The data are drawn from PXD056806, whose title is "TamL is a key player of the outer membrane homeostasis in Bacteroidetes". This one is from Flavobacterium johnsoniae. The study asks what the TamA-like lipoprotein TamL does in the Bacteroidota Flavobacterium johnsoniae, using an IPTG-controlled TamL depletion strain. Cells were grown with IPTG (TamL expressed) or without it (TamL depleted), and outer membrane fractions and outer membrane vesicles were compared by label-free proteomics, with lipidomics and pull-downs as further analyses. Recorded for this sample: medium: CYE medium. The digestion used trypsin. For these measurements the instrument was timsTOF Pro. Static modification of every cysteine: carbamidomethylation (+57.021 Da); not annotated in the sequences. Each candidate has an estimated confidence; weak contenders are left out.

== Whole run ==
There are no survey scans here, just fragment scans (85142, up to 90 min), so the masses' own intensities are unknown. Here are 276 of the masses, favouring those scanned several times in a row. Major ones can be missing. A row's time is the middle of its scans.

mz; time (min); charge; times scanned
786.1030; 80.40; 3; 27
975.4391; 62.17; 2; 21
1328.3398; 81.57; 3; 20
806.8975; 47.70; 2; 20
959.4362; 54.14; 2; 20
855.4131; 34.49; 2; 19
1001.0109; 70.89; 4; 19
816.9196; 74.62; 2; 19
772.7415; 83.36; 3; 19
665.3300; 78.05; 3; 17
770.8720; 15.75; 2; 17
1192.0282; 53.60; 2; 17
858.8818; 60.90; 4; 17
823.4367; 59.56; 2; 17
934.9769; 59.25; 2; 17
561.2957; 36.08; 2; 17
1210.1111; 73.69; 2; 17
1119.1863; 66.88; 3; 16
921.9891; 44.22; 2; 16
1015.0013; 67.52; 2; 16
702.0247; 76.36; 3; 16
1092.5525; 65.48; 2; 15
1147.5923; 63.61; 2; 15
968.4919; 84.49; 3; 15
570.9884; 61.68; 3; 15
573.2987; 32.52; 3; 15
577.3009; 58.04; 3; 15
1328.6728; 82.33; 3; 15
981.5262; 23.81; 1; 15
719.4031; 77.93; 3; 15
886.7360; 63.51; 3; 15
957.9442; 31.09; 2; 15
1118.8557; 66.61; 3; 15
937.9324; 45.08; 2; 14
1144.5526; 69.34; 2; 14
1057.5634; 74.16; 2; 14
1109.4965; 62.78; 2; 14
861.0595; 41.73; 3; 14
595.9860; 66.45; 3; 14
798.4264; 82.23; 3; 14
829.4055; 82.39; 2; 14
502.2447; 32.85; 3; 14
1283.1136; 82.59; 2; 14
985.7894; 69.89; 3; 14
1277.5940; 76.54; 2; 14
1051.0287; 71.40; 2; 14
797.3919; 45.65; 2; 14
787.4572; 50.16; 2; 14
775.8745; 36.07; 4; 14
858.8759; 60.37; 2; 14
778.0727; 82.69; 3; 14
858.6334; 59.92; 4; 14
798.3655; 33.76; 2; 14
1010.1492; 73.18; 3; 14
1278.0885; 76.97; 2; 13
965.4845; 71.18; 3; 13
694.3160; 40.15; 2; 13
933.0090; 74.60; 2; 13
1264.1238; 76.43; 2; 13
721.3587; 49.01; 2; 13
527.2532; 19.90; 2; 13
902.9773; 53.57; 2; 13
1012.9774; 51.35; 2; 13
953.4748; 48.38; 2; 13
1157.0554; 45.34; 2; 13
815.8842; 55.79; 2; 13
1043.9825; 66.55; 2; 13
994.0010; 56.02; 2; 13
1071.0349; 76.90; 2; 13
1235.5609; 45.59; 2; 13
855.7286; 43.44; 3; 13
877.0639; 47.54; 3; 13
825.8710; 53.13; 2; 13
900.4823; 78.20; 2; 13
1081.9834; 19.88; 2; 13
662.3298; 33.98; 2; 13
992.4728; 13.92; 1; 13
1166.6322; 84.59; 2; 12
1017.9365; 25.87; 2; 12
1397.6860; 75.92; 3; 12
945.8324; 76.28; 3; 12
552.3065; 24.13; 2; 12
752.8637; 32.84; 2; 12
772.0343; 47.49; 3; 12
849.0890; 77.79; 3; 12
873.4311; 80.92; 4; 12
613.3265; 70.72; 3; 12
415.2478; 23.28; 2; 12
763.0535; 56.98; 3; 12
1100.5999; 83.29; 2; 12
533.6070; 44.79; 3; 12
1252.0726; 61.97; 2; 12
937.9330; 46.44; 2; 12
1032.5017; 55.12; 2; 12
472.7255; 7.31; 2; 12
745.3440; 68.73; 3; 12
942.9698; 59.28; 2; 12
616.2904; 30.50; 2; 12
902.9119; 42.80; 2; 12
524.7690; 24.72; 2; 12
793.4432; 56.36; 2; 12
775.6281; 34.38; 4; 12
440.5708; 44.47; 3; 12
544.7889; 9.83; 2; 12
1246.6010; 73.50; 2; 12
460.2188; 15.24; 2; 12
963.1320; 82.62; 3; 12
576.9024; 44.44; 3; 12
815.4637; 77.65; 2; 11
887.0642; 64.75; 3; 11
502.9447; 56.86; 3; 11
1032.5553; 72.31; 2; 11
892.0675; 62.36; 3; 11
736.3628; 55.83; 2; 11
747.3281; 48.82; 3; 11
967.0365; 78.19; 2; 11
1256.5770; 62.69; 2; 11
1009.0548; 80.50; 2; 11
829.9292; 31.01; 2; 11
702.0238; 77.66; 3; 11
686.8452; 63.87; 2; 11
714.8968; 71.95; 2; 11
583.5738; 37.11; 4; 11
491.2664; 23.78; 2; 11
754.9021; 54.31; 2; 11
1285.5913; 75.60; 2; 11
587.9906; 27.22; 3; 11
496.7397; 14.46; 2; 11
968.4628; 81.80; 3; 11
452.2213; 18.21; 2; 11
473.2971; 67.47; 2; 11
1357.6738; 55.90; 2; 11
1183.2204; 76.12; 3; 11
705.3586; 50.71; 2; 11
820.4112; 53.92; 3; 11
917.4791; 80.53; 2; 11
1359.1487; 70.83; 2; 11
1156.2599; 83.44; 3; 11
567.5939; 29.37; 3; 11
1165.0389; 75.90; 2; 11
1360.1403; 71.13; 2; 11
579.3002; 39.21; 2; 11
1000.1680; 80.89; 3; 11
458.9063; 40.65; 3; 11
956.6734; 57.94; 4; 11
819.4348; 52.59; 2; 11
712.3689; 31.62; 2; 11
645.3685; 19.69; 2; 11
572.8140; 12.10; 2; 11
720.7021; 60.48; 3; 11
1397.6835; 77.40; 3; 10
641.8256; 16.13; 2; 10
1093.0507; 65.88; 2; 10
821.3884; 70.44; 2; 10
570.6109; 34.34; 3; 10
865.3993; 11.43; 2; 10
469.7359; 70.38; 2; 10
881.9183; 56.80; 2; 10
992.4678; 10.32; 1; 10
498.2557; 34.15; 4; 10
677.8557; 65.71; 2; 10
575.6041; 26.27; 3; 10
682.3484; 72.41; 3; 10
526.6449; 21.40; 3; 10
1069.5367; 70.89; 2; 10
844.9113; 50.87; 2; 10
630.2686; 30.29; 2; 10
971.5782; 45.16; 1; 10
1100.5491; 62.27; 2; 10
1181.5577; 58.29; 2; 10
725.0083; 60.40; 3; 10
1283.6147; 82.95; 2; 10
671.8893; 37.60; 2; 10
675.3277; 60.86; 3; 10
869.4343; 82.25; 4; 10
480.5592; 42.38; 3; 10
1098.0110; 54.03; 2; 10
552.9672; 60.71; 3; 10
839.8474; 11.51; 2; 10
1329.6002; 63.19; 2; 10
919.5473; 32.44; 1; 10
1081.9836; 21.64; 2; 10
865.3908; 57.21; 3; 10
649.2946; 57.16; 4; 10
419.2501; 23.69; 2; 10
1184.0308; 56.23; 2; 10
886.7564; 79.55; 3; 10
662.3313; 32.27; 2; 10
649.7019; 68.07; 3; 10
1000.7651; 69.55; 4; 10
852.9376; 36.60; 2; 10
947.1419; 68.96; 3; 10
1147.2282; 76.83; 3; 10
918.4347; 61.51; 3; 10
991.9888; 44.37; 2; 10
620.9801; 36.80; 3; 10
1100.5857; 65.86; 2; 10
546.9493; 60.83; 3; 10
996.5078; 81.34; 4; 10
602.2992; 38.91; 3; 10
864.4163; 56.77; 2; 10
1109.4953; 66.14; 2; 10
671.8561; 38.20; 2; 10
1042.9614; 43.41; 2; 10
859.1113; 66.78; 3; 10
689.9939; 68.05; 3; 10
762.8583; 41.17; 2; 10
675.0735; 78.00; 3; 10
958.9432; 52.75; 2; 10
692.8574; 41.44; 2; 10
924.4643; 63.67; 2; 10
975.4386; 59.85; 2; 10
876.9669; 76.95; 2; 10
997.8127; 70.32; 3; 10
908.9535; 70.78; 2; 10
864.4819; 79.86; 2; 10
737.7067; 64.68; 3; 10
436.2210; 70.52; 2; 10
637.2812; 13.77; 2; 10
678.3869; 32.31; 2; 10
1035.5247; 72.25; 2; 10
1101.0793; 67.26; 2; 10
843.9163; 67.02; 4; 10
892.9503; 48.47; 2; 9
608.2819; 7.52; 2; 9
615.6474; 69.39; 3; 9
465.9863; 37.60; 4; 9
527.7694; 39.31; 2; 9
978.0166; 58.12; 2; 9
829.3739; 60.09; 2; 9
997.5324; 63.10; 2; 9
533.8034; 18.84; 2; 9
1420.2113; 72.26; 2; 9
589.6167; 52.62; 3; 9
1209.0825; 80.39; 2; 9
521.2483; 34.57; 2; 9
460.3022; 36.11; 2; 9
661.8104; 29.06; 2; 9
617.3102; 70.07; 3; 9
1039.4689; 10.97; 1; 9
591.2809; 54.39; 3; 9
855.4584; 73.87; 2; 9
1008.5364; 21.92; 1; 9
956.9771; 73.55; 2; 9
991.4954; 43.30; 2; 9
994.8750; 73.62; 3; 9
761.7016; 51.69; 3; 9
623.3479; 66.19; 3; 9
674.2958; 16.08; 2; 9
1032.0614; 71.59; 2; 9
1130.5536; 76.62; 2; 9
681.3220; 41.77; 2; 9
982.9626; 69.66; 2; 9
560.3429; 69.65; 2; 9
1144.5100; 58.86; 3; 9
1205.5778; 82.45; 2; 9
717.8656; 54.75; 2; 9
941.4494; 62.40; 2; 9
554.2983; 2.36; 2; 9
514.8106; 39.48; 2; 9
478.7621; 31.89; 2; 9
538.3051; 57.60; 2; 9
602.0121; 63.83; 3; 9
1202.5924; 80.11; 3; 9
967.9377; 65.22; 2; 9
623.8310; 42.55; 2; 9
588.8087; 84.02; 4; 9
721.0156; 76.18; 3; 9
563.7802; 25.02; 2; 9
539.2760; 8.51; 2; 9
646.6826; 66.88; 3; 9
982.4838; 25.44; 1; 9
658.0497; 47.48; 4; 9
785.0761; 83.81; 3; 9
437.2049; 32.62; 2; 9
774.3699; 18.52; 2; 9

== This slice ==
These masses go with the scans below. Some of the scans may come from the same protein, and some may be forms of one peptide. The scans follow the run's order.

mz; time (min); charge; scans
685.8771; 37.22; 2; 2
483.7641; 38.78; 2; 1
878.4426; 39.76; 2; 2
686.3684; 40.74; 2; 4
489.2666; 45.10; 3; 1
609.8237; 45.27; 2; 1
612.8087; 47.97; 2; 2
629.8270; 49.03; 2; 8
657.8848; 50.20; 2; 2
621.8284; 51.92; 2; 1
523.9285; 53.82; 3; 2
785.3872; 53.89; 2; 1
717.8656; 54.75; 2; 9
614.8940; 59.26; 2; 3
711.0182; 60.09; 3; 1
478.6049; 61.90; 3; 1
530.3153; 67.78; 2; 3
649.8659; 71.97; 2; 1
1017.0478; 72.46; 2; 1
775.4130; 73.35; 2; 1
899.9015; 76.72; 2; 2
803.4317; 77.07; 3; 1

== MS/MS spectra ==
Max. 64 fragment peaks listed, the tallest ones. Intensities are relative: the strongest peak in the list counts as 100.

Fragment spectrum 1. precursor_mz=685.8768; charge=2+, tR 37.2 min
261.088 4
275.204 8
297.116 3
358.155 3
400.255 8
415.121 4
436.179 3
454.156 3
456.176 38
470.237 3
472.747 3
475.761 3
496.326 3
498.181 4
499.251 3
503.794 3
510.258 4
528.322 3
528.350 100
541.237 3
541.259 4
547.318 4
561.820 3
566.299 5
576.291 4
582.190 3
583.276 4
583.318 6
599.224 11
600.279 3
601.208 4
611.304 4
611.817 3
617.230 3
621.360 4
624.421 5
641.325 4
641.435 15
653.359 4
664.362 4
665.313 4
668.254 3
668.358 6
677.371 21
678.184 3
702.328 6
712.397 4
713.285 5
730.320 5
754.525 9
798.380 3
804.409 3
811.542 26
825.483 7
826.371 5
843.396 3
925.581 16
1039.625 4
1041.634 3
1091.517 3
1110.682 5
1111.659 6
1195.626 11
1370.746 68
Assignment: EMANNGLIPGVKK
Estimated confidence: 99%
What each peak is: 528.35 y(5), 1370.75 precursor, 811.54 y(8), 677.37 precursor-NH3^2+, 925.58 y(9), 641.44 y(6), 599.22 b(6)-H2O, 754.53 y(7), 275.20 y(2), 702.33 a(7), 826.37 b(8)-NH3, 713.29 b(7)-NH3, 730.32 b(7), 1110.68 y(11), 261.09 b(2), 1039.63 y(10), 547.32 y(11)-NH3^2+, 621.36 y(12)^2+, 843.40 b(8), 617.23 b(6)

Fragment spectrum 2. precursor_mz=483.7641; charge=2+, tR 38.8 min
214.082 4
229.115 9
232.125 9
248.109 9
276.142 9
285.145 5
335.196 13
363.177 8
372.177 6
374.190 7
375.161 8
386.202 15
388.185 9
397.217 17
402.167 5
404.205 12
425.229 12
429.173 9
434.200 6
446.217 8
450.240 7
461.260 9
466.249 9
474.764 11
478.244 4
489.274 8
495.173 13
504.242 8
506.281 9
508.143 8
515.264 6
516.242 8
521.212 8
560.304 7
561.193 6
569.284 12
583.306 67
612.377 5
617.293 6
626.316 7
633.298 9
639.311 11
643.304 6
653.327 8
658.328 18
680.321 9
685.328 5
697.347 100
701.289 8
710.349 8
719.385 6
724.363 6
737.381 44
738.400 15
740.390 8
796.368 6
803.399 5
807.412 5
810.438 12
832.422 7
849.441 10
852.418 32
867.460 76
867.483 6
Assignment: VGLNTFTSK
Estimated confidence: 98%
What each peak is: 697.35 y(6), 867.46 y(8), 583.31 y(5), 386.20 int(GLNT), 335.20 y(3), 810.44 y(7), 425.23 y(8)-H2O^2+, 474.76 precursor-H2O^2+, 849.44 y(8)-H2O, 680.32 y(6)-NH3, 803.40 b(8)-NH3

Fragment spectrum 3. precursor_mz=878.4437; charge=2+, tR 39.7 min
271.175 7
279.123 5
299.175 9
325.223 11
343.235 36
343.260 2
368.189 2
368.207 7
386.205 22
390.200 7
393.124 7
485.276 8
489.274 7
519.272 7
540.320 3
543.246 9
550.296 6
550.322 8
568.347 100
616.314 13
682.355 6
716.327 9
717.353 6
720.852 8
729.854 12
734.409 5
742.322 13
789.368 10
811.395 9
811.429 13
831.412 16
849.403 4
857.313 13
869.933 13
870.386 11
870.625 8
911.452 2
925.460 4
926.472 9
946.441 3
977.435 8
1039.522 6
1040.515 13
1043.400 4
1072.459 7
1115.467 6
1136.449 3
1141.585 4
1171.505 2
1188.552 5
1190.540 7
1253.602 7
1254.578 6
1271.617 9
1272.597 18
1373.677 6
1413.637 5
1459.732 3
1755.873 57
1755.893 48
Assignment: AAGVSVMTNNGGEPGAPVK
Estimated confidence: 99%
What each peak is: 568.35 y(6), 1755.87 precursor, 343.24 y(3), 386.21 b(5), 831.41 b(9), 616.31 b(7), 869.93 precursor-NH3^2+, 811.43 y(9), 325.22 y(3)-H2O, 1271.62 y(13), 299.18 b(4), 485.28 b(6), 720.85 y(15)-NH3^2+, 271.18 a(4), 1253.60 y(13)-H2O, 1254.58 y(13)-NH3, 1039.52 y(11), 717.35 b(8), 1188.55 b(13), 1413.64 b(16), 925.46 y(10), 368.19 b(5)-H2O, 1171.51 b(13)-NH3

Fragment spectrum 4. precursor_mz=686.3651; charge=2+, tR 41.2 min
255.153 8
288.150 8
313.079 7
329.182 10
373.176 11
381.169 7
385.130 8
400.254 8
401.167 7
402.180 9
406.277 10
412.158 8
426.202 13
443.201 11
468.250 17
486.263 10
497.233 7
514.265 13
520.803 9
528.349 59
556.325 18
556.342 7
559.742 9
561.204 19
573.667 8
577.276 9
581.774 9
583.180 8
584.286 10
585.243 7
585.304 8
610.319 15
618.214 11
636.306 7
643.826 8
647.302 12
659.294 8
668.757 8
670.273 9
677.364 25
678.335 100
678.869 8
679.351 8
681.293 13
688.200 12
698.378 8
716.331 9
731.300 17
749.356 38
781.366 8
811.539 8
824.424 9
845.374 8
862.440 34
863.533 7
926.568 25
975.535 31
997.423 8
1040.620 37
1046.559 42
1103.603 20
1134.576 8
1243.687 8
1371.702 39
Compared with scan 1, this peptide measures about 0.98 Da heavier. The peaks in common include that scan's y(5) and y(8). Moved by the same mass: scan 1's b(6) to 618.21, b(7) to 731.30, y(9) to 926.57, y(10) to 1040.62.
Assignment: EMANN(deam)GLIPGVKK
Estimated confidence: 99%
What each peak is: 528.35 y(5), 1040.62 y(10), 926.57 y(9), 677.36 precursor-H2O^2+, 561.20 b(5), 556.33 y(11)^2+, 731.30 b(7), 618.21 b(6), 406.28 y(8)^2+, 520.80 y(10)^2+, 811.54 y(8)

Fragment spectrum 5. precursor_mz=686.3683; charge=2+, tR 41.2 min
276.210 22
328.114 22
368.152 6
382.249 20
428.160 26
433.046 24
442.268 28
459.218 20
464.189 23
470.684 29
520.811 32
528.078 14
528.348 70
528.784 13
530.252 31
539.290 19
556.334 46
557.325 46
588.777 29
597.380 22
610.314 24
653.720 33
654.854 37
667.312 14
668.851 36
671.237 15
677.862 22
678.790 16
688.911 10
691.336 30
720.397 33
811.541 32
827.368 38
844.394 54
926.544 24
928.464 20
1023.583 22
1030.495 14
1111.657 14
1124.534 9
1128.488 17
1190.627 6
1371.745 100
Assignment: EMANN(deam)GLIPGVKK
Estimated confidence: 30%
Also possible: another sequence or form (70%)
What each peak is: 1371.75 precursor, 528.35 y(5), 844.39 b(8), 556.33 y(11)^2+, 827.37 b(8)-NH3, 811.54 y(8), 520.81 y(10)^2+, 428.16 b(4)-H2O, 1023.58 y(10)-NH3, 677.86 precursor-NH3^2+, 382.25 int(PGVK), 1111.66 y(11)

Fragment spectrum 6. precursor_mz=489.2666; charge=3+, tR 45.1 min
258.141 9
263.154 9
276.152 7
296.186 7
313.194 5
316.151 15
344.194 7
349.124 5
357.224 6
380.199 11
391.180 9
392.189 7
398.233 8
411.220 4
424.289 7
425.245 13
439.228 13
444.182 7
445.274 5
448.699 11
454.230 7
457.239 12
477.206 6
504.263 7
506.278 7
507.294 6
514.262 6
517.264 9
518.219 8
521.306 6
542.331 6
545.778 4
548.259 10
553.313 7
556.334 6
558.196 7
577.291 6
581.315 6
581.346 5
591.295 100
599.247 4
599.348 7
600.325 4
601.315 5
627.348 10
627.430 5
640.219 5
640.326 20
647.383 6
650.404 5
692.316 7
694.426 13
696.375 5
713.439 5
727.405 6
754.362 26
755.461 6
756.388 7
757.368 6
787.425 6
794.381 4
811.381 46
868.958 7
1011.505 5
Assignment: LKNVSLGYSLDEK
Estimated confidence: 99%
What each peak is: 591.30 y(5), 811.38 y(7), 754.36 y(6), 316.15 int(SLD), 694.43 b(7)-H2O, 391.18 y(3), 263.15 b(5)-NH3^2+, 258.14 y(2)-H2O, 276.15 y(2), 454.23 y(8)-NH3^2+, 504.26 y(4), 542.33 b(5), 1011.51 y(9)

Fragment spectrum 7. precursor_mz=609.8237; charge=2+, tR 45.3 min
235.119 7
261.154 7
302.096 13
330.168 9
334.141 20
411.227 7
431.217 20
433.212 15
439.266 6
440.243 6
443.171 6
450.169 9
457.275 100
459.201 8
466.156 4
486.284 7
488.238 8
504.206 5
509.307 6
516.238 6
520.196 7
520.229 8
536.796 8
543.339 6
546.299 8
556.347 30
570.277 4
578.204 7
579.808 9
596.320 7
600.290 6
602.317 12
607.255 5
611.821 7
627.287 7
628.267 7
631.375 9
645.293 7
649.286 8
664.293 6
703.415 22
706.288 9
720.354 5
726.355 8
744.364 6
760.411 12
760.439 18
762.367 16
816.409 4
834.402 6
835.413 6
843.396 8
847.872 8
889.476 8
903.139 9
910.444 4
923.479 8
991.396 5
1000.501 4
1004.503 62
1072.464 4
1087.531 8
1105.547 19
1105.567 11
Assignment: LTDEGFVPVNK
Estimated confidence: 99%
What each peak is: 457.28 y(4), 1004.50 y(9), 556.35 y(5), 703.42 y(6), 334.14 int(EGF), 1105.55 y(10), 760.44 y(7), 762.37 b(7), 302.10 int(DEG), 330.17 b(3), 459.20 b(4), 889.48 y(8), 488.24 a(5), 1087.53 y(10)-H2O, 645.29 b(6)-H2O, 261.15 y(2), 516.24 b(5), 439.27 y(4)-H2O, 744.36 b(7)-H2O, 440.24 y(4)-NH3

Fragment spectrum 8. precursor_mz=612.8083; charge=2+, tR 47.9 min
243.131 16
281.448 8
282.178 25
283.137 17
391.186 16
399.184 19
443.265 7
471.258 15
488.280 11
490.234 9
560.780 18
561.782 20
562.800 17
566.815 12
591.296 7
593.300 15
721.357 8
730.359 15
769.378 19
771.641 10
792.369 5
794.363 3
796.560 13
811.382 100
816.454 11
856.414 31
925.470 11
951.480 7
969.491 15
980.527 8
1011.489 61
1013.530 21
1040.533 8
Compared with scan 6, this peptide measures about 241.18 Da lighter. Shared peaks include scan 6's y(3), y(5), y(7) and y(9).
Assignment: NVSLGYSLDEK
Estimated confidence: 99%
What each peak is: 811.38 y(7), 1011.49 y(9), 283.14 b(3)-H2O, 391.19 y(3), 471.26 b(5), 721.36 b(7), 443.27 a(5), 591.30 y(5), 794.36 y(7)-NH3

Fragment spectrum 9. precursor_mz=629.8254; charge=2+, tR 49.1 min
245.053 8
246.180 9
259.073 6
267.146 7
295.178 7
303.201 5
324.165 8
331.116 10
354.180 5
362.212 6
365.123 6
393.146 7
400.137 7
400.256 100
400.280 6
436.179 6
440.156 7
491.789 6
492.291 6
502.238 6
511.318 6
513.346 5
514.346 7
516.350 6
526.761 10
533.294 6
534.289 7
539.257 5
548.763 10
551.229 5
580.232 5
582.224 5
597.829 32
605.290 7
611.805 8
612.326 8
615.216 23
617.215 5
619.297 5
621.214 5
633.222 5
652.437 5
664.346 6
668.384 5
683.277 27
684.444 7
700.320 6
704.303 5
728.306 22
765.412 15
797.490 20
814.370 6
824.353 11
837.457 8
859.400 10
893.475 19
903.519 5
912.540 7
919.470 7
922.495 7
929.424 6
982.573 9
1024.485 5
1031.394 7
Assignment: EM(ox)ANNGLIPGVK
Estimated confidence: 99%
What each peak is: 400.26 y(4), 597.83 precursor-CH4SO^2+, 615.22 b(6)-H2O, 728.31 b(7)-H2O, 797.49 y(8), 859.40 b(8), 246.18 y(2), 982.57 y(10), 259.07 b(2)-H2O, 491.79 y(10)^2+, 492.29 y(10)^2+ M+1, 633.22 b(6), 303.20 y(3), 513.35 y(5)

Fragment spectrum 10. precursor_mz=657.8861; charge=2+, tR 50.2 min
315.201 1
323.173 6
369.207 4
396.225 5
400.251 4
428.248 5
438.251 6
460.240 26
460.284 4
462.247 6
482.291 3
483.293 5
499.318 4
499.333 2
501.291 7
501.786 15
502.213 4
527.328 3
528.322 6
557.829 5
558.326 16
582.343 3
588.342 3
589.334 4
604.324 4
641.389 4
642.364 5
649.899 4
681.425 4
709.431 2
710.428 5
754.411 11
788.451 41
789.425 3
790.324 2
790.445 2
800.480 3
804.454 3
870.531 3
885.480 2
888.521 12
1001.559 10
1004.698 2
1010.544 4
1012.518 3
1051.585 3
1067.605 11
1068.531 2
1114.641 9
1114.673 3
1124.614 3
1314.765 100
Assignment: TVINVSLKPDTK
Estimated confidence: 50%
Also possible: SIINVSLKPDTK (40%)
What each peak is, assuming the first: 1314.77 precursor, 788.45 y(7), 460.24 y(4), 1067.61 b(10), 1001.56 y(9), 1114.64 y(10), 501.29 y(9)^2+, 557.83 y(10)^2+, 428.25 b(4), 588.34 y(5), 527.33 b(5), 709.43 b(7)-H2O

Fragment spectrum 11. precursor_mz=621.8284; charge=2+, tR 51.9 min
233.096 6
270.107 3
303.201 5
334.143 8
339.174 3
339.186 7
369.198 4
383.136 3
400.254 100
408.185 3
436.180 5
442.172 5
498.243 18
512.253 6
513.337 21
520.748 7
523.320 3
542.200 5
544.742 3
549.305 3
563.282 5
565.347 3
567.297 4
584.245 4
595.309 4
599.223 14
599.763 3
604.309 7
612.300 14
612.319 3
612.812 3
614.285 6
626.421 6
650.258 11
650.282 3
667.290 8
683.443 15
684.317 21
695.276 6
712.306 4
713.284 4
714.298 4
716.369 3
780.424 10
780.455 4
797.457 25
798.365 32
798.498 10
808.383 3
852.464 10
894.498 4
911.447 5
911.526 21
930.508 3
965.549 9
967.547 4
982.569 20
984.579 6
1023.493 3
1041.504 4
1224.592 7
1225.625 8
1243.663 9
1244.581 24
Compared with scan 9, this peptide measures about 15.99 Da lighter. The peaks in common include scan 9's y(3), y(4), y(5) and y(10).
Assignment: EMANNGLIPGVK
Estimated confidence: 99%
What each peak is: 400.25 y(4), 911.53 y(9), 513.34 y(5), 982.57 y(10), 683.44 y(7), 599.22 b(6)-H2O, 233.10 a(2), 626.42 y(6), 542.20 b(5)-H2O, 303.20 y(3), 894.50 y(9)-NH3, 712.31 b(7)-H2O, 780.46 y(8)-NH3, 713.28 b(7)-NH3
Probable second peptide in the scan: GFELNWEGHR (2+, m/z 622.79): 369.20 y(3), 498.24 y(4), 684.32 y(5), 798.37 y(6), 911.45 y(7)

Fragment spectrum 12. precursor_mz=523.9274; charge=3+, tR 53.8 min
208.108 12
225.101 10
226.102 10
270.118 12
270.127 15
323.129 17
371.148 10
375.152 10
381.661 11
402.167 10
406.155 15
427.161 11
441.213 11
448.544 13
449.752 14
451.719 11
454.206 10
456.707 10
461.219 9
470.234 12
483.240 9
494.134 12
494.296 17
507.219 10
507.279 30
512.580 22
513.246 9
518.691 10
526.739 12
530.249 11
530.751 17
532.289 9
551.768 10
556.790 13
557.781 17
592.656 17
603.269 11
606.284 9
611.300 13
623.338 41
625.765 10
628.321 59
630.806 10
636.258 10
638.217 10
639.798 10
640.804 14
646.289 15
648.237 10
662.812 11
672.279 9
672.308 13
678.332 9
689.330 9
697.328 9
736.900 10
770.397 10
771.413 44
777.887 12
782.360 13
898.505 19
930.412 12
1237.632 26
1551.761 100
Assignment: QWENNKFEFTVK
Estimated confidence: 99%
What each peak is: 628.32 y(10)^2+, 623.34 y(5), 1237.63 y(10)-H2O, 898.51 y(7), 494.30 y(4), 449.75 y(7)^2+, 782.36 b(6)-H2O, 930.41 b(7)-NH3, 603.27 b(9)-H2O^2+, 662.81 b(10)^2+, 427.16 b(3)-NH3, 770.40 y(6), 672.28 b(5)

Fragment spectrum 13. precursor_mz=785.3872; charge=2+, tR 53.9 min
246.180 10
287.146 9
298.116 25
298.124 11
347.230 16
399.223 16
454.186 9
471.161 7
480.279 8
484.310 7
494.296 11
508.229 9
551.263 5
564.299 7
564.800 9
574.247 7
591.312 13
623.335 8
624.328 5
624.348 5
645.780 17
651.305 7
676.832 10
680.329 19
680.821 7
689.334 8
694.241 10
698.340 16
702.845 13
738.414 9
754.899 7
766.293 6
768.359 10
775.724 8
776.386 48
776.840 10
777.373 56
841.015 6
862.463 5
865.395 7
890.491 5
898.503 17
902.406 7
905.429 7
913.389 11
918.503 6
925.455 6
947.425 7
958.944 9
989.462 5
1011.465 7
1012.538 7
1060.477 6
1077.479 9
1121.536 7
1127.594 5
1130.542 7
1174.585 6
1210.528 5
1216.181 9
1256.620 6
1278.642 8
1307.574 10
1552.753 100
Same neutral mass as scan 12, in a different charge state and at about the same time. Recurring here: scan 12's y(4), y(5) and y(7).
Assignment: QWENNKFEFTVK
Estimated confidence: 99%
What each peak is: 776.39 precursor-H2O^2+, 298.12 b(2)-NH3, 898.50 y(7), 347.23 y(3), 494.30 y(4), 246.18 y(2), 1307.57 b(10)-NH3, 287.15 a(2), 623.34 y(5), 1012.54 y(8), 947.43 b(7)

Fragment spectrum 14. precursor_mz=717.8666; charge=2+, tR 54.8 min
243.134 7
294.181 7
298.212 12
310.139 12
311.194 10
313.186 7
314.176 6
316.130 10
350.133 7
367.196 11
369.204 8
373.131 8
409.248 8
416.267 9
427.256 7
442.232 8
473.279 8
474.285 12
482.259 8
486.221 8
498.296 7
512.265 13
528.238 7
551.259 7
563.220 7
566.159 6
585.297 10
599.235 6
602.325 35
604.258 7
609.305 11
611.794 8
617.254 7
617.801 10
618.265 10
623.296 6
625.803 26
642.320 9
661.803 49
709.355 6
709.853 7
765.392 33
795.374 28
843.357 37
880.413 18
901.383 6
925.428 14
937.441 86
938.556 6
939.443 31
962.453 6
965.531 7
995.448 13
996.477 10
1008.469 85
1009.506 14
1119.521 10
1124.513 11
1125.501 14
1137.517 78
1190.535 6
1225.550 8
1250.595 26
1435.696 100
Assignment: ALLEAGDYEGLQR
Estimated confidence: 99%
What each peak is: 937.44 y(8), 1008.47 y(9), 1137.52 y(10), 602.33 y(5), 765.39 y(6), 1250.60 y(11), 625.80 y(11)^2+, 880.41 y(7), 298.21 b(3), 585.30 y(5)-NH3, 1119.52 y(10)-H2O, 416.27 y(3), 473.28 y(4), 409.25 b(4)-H2O, 709.85 precursor-NH3^2+ M+1, 243.13 int(LE), 498.30 b(5), 350.13 int(YEG), 427.26 b(4), 709.36 precursor-NH3^2+, 962.45 b(9)

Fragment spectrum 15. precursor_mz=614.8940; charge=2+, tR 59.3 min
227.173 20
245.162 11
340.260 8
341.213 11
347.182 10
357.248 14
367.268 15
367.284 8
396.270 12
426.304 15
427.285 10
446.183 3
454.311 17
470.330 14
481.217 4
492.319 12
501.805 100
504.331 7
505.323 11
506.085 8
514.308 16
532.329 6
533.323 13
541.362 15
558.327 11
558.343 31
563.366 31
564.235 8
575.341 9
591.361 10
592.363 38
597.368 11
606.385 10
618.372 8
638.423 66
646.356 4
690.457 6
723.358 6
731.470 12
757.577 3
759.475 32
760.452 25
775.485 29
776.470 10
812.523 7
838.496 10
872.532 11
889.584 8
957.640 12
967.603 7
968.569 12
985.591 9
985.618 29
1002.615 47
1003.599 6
Assignment: IINIHPALLPK
Estimated confidence: 99%
What each peak is: 501.81 y(9)^2+, 638.42 y(6), 1002.62 y(9), 563.37 a(5), 558.34 y(10)^2+, 775.49 y(7), 985.62 b(9), 227.17 b(2), 454.31 b(4), 541.36 y(5), 426.30 a(4), 357.25 y(3), 470.33 y(4), 533.32 b(10)-NH3^2+, 492.32 int(PALLP), 872.53 b(8), 341.21 b(3), 591.36 b(5), 606.39 precursor-NH3^2+, 985.59 y(9)-NH3, 967.60 b(9)-H2O

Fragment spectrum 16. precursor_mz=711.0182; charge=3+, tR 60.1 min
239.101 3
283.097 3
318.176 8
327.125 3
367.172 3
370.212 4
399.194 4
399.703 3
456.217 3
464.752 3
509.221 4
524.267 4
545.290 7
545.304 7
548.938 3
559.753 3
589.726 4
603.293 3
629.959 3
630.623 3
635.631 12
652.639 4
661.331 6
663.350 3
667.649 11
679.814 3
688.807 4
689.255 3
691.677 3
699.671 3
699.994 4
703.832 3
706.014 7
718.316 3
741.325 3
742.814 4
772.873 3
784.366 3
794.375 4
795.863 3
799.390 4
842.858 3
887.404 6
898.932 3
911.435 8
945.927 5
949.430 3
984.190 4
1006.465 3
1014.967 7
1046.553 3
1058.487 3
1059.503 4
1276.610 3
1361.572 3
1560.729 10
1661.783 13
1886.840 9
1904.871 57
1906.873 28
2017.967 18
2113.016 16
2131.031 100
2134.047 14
Assignment: IINETHFAFFNHDLNNGK
Estimated confidence: 99%
What each peak is: 2131.03 precursor, 1904.87 y(16), 2017.97 y(17), 1661.78 y(14), 635.63 y(16)^3+, 1560.73 y(13), 1886.84 y(16)-H2O, 911.44 y(8), 318.18 y(3), 545.30 y(5), 887.40 y(15)-NH3^2+, 399.19 y(7)^2+, 898.93 b(15)-NH3^2+, 456.22 y(8)^2+, 603.29 y(10)^2+, 1058.49 y(9), 1276.61 y(11), 703.83 y(12)-NH3^2+

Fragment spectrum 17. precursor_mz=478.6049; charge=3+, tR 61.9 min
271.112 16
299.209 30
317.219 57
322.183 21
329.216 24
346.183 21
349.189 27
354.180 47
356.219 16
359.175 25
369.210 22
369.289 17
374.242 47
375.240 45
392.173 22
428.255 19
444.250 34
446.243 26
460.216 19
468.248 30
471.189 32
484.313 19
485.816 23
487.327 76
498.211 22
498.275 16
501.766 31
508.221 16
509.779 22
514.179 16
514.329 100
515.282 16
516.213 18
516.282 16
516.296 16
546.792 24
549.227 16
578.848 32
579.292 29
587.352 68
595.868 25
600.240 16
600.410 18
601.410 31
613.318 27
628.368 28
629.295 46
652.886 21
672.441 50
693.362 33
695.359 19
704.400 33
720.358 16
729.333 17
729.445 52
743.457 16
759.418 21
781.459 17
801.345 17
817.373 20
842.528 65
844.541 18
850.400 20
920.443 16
Assignment: NEYGKLEILGIGK
Estimated confidence: 99%
What each peak is: 514.33 y(10)^2+, 487.33 y(5), 587.35 y(11)-NH3^2+, 842.53 y(8), 317.22 y(3), 729.45 y(7), 374.24 y(4), 299.21 y(3)-H2O, 349.19 int(YGK), 595.87 y(11)^2+, 485.82 y(9)^2+, 817.37 b(7)-NH3, 484.31 int(KLEI), 428.26 int(GKLE), 600.41 y(6), 356.22 y(7)-H2O^2+

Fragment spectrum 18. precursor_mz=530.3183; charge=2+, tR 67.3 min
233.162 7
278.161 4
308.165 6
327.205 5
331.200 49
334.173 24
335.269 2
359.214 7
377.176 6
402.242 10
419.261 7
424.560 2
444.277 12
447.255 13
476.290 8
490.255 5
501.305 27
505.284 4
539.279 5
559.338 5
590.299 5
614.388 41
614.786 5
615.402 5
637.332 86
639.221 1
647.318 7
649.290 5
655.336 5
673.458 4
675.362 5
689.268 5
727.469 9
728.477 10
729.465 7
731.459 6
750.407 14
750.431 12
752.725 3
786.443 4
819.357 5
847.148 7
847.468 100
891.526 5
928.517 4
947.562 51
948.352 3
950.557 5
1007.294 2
Assignment: IVPIFISDR
Estimated confidence: 90%
What each peak is: 847.47 y(7), 637.33 y(5), 750.41 y(6), 377.18 y(3), 490.26 y(4), 928.52 y(8)-H2O
Probable second peptide in the scan: IGYILGLPSK (2+, m/z 530.82): 334.17 b(3), 444.28 y(4), 447.26 b(4), 614.39 y(6), 727.47 y(7)

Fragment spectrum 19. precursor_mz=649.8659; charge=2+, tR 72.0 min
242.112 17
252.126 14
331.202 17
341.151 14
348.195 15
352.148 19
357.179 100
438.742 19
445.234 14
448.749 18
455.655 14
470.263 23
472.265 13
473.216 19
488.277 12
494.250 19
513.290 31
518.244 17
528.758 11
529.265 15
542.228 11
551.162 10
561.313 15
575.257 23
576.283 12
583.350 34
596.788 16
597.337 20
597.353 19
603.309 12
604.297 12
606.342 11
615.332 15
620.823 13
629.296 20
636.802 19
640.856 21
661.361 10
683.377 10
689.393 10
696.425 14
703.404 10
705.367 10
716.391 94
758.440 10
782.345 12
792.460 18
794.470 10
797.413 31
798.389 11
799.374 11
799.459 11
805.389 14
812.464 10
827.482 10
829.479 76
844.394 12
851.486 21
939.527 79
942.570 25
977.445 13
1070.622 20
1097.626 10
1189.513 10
Assignment: DIQLLIDQVNK
Estimated confidence: 99%
What each peak is: 357.18 b(3), 716.39 y(6), 939.53 b(8), 829.48 y(7), 583.35 b(5), 942.57 y(8), 470.26 b(4), 640.86 precursor-H2O^2+, 1070.62 y(9), 696.43 b(6), 488.28 y(4), 603.31 y(5), 812.46 y(7)-NH3

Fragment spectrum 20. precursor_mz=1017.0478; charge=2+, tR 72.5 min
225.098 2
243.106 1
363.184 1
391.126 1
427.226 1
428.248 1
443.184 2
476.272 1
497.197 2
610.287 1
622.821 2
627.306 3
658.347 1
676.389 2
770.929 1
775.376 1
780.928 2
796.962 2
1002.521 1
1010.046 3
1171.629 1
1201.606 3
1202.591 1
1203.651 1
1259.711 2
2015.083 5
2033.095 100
Assignment: NQAEALFLDKNISLISEK
Estimated confidence: 90%
What each peak is: 627.31 b(6), 443.18 b(4), 225.10 b(2)-H2O, 622.82 b(11)^2+, 676.39 y(6), 497.20 b(5)-NH3, 1259.71 y(11), 363.18 y(3), 610.29 b(6)-NH3, 243.11 b(2), 476.27 y(4)

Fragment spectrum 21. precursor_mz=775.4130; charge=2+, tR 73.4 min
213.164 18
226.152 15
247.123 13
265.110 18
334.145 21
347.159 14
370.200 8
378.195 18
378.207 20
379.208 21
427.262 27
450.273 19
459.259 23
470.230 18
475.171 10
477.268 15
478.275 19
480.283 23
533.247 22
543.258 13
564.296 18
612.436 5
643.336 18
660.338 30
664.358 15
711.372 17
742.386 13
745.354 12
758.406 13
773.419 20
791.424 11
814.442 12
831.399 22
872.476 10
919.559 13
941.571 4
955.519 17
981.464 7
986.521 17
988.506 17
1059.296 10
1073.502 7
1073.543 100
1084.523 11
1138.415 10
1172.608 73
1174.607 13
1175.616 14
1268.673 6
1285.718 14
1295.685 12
Assignment: YTIVSNLEADLSPK
Estimated confidence: 90%
What each peak is: 1073.54 y(10), 1172.61 y(11), 660.34 b(6)-H2O, 427.26 y(4)-NH3, 459.26 b(4)-H2O, 378.21 b(3), 773.42 b(7)-H2O, 564.30 b(5), 986.52 y(9), 477.27 b(4), 226.15 y(2)-H2O, 1285.72 y(12), 791.42 b(7), 872.48 y(8), 1268.67 y(12)-NH3

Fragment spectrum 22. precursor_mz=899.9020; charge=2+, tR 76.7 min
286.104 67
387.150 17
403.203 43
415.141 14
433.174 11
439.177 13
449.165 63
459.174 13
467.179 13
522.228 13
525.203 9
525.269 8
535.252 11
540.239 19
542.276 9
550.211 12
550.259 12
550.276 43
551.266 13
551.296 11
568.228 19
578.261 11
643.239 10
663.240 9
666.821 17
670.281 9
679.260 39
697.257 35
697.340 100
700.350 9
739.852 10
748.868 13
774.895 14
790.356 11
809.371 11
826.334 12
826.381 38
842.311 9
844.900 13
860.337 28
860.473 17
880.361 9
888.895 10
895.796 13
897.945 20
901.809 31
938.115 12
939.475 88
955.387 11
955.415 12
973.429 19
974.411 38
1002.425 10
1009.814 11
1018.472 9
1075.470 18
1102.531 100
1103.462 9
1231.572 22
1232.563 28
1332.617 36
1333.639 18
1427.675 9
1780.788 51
Assignment: DSTYTEYLEFFNNR
Estimated confidence: 99%
What each peak is: 1102.53 y(8), 697.34 y(5), 939.48 y(7), 286.10 b(3)-H2O, 449.17 b(4)-H2O, 403.20 y(3), 550.28 y(4), 679.26 b(6)-H2O, 826.38 y(6), 1332.62 y(10), 697.26 b(6), 860.34 b(7), 1231.57 y(9), 973.43 b(8), 568.23 b(5), 666.82 y(10)^2+, 467.18 b(4), 550.21 b(5)-H2O, 955.42 b(8)-H2O, 809.37 y(6)-NH3, 790.36 y(12)-NH3^2+, 842.31 b(7)-H2O

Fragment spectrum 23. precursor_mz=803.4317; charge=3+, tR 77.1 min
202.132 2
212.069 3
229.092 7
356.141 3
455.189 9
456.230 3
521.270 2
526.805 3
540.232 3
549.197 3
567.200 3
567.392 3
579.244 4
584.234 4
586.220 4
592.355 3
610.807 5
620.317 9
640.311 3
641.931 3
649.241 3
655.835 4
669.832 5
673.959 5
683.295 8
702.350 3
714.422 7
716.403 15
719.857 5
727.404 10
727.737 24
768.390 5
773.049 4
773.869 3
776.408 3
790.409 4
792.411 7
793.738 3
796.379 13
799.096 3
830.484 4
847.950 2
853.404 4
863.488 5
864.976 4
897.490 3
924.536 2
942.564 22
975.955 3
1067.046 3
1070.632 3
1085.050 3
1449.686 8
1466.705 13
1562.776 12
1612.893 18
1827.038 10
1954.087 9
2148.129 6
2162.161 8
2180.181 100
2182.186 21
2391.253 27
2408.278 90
Against scan 19, the neutral mass is about 1109.56 Da heavier. Shared peaks include that scan's y(6), y(8) and y(9). Shifted by that mass: that scan's b(3) to 1466.71 (b(13) here).
Assignment: NNPEEVIGEKDIQLLIDQVNK
Estimated confidence: 99%
What each peak is: 2180.18 y(19), 2408.28 precursor, 727.74 y(19)^3+ M+1, 942.56 y(8), 1612.89 y(14), 716.40 y(6), 796.38 b(7), 1466.71 b(13), 1562.78 b(14)-NH3, 727.40 y(19)^3+, 1954.09 y(17), 455.19 b(4), 2162.16 y(19)-H2O, 1449.69 b(13)-NH3, 683.30 b(6), 229.09 b(2), 2148.13 b(19), 863.49 y(15)^2+, 669.83 b(12)^2+, 768.39 a(7), 853.40 b(8), 790.41 b(14)^2+, 584.23 b(5), 1070.63 y(9), 592.36 y(10)^2+, 212.07 b(2)-NH3, 567.20 b(5)-NH3, 526.81 y(9)-H2O^2+, 924.54 y(8)-H2O

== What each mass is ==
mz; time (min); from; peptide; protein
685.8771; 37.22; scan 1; EMANNGLIPGVKK; rpsN
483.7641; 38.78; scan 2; VGLNTFTSK; SusC-like TonB-dependent receptor (A5FC74)
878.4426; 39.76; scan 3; AAGVSVMTNNGGEPGAPVK; SusC-like TonB-dependent receptor (A5FC74)
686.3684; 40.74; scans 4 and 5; EMANN(deam)GLIPGVKK; rpsN
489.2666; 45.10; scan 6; LKNVSLGYSLDEK; SusC-like TonB-dependent receptor (A5FC74)
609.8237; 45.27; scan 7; LTDEGFVPVNK; Outer membrane efflux protein (A5FBX4)
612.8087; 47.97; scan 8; NVSLGYSLDEK; SusC-like TonB-dependent receptor (A5FC74)
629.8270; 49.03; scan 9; EM(ox)ANNGLIPGVK; rpsN
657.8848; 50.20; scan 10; TVINVSLKPDTK (only a guess); -
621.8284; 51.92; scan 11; EMANNGLIPGVK; rpsN
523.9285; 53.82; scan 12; QWENNKFEFTVK; Hypothetical lipoprotein (A5FA84)
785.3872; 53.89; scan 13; QWENNKFEFTVK; Hypothetical lipoprotein (A5FA84)
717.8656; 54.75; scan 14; ALLEAGDYEGLQR; rpsN
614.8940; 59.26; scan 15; IINIHPALLPK; purN
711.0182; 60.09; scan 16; IINETHFAFFNHDLNNGK; Hypothetical lipoprotein (A5FA84)
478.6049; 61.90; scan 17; NEYGKLEILGIGK; ftsA
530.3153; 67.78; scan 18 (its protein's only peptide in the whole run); IVPIFISDR; Predicted thiol-disulfide oxidoreductase YuxK, DCC family (A0A1M5SNP4) (rests on one peptide)
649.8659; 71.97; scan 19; DIQLLIDQVNK; ftsA
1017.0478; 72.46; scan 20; NQAEALFLDKNISLISEK; Outer membrane efflux protein (A5FBX4)
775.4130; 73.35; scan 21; YTIVSNLEADLSPK; SusC-like TonB-dependent receptor (A5FC74)
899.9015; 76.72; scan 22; DSTYTEYLEFFNNR; Hypothetical lipoprotein (A5FA84)
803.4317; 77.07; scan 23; NNPEEVIGEKDIQLLIDQVNK; ftsA

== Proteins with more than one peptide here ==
- Scans 1, 4, 9, 11 and 14: 3 peptides of Small ribosomal subunit protein uS14 (rpsN, A5FN08). These scans cover residues 26-38 and 74-86 of its 89 residues. Scan 5 may belong here too.
- Scans 2, 3, 6, 8 and 21: 5 peptides of SusC-like TonB-dependent receptor (Fjoh_4194, A5FC74). These scans cover residues 153-171, 331-344, 347-355 and 921-933 of its 1000 residues.
- Scans 7 and 20: 2 peptides of Outer membrane efflux protein (Fjoh_4293, A5FBX4). These scans cover residues 16-33 and 213-223 of its 412 residues.
- Scans 12, 13, 16 and 22: 3 peptides of Hypothetical lipoprotein (Fjoh_4891, A5FA84). These scans cover residues 56-73 and 91-116 of its 147 residues.
- Scans 17, 19 and 23: 3 peptides of Cell division protein FtsA (ftsA, A5FIX0). These scans cover residues 25-37 and 97-117 of its 470 residues.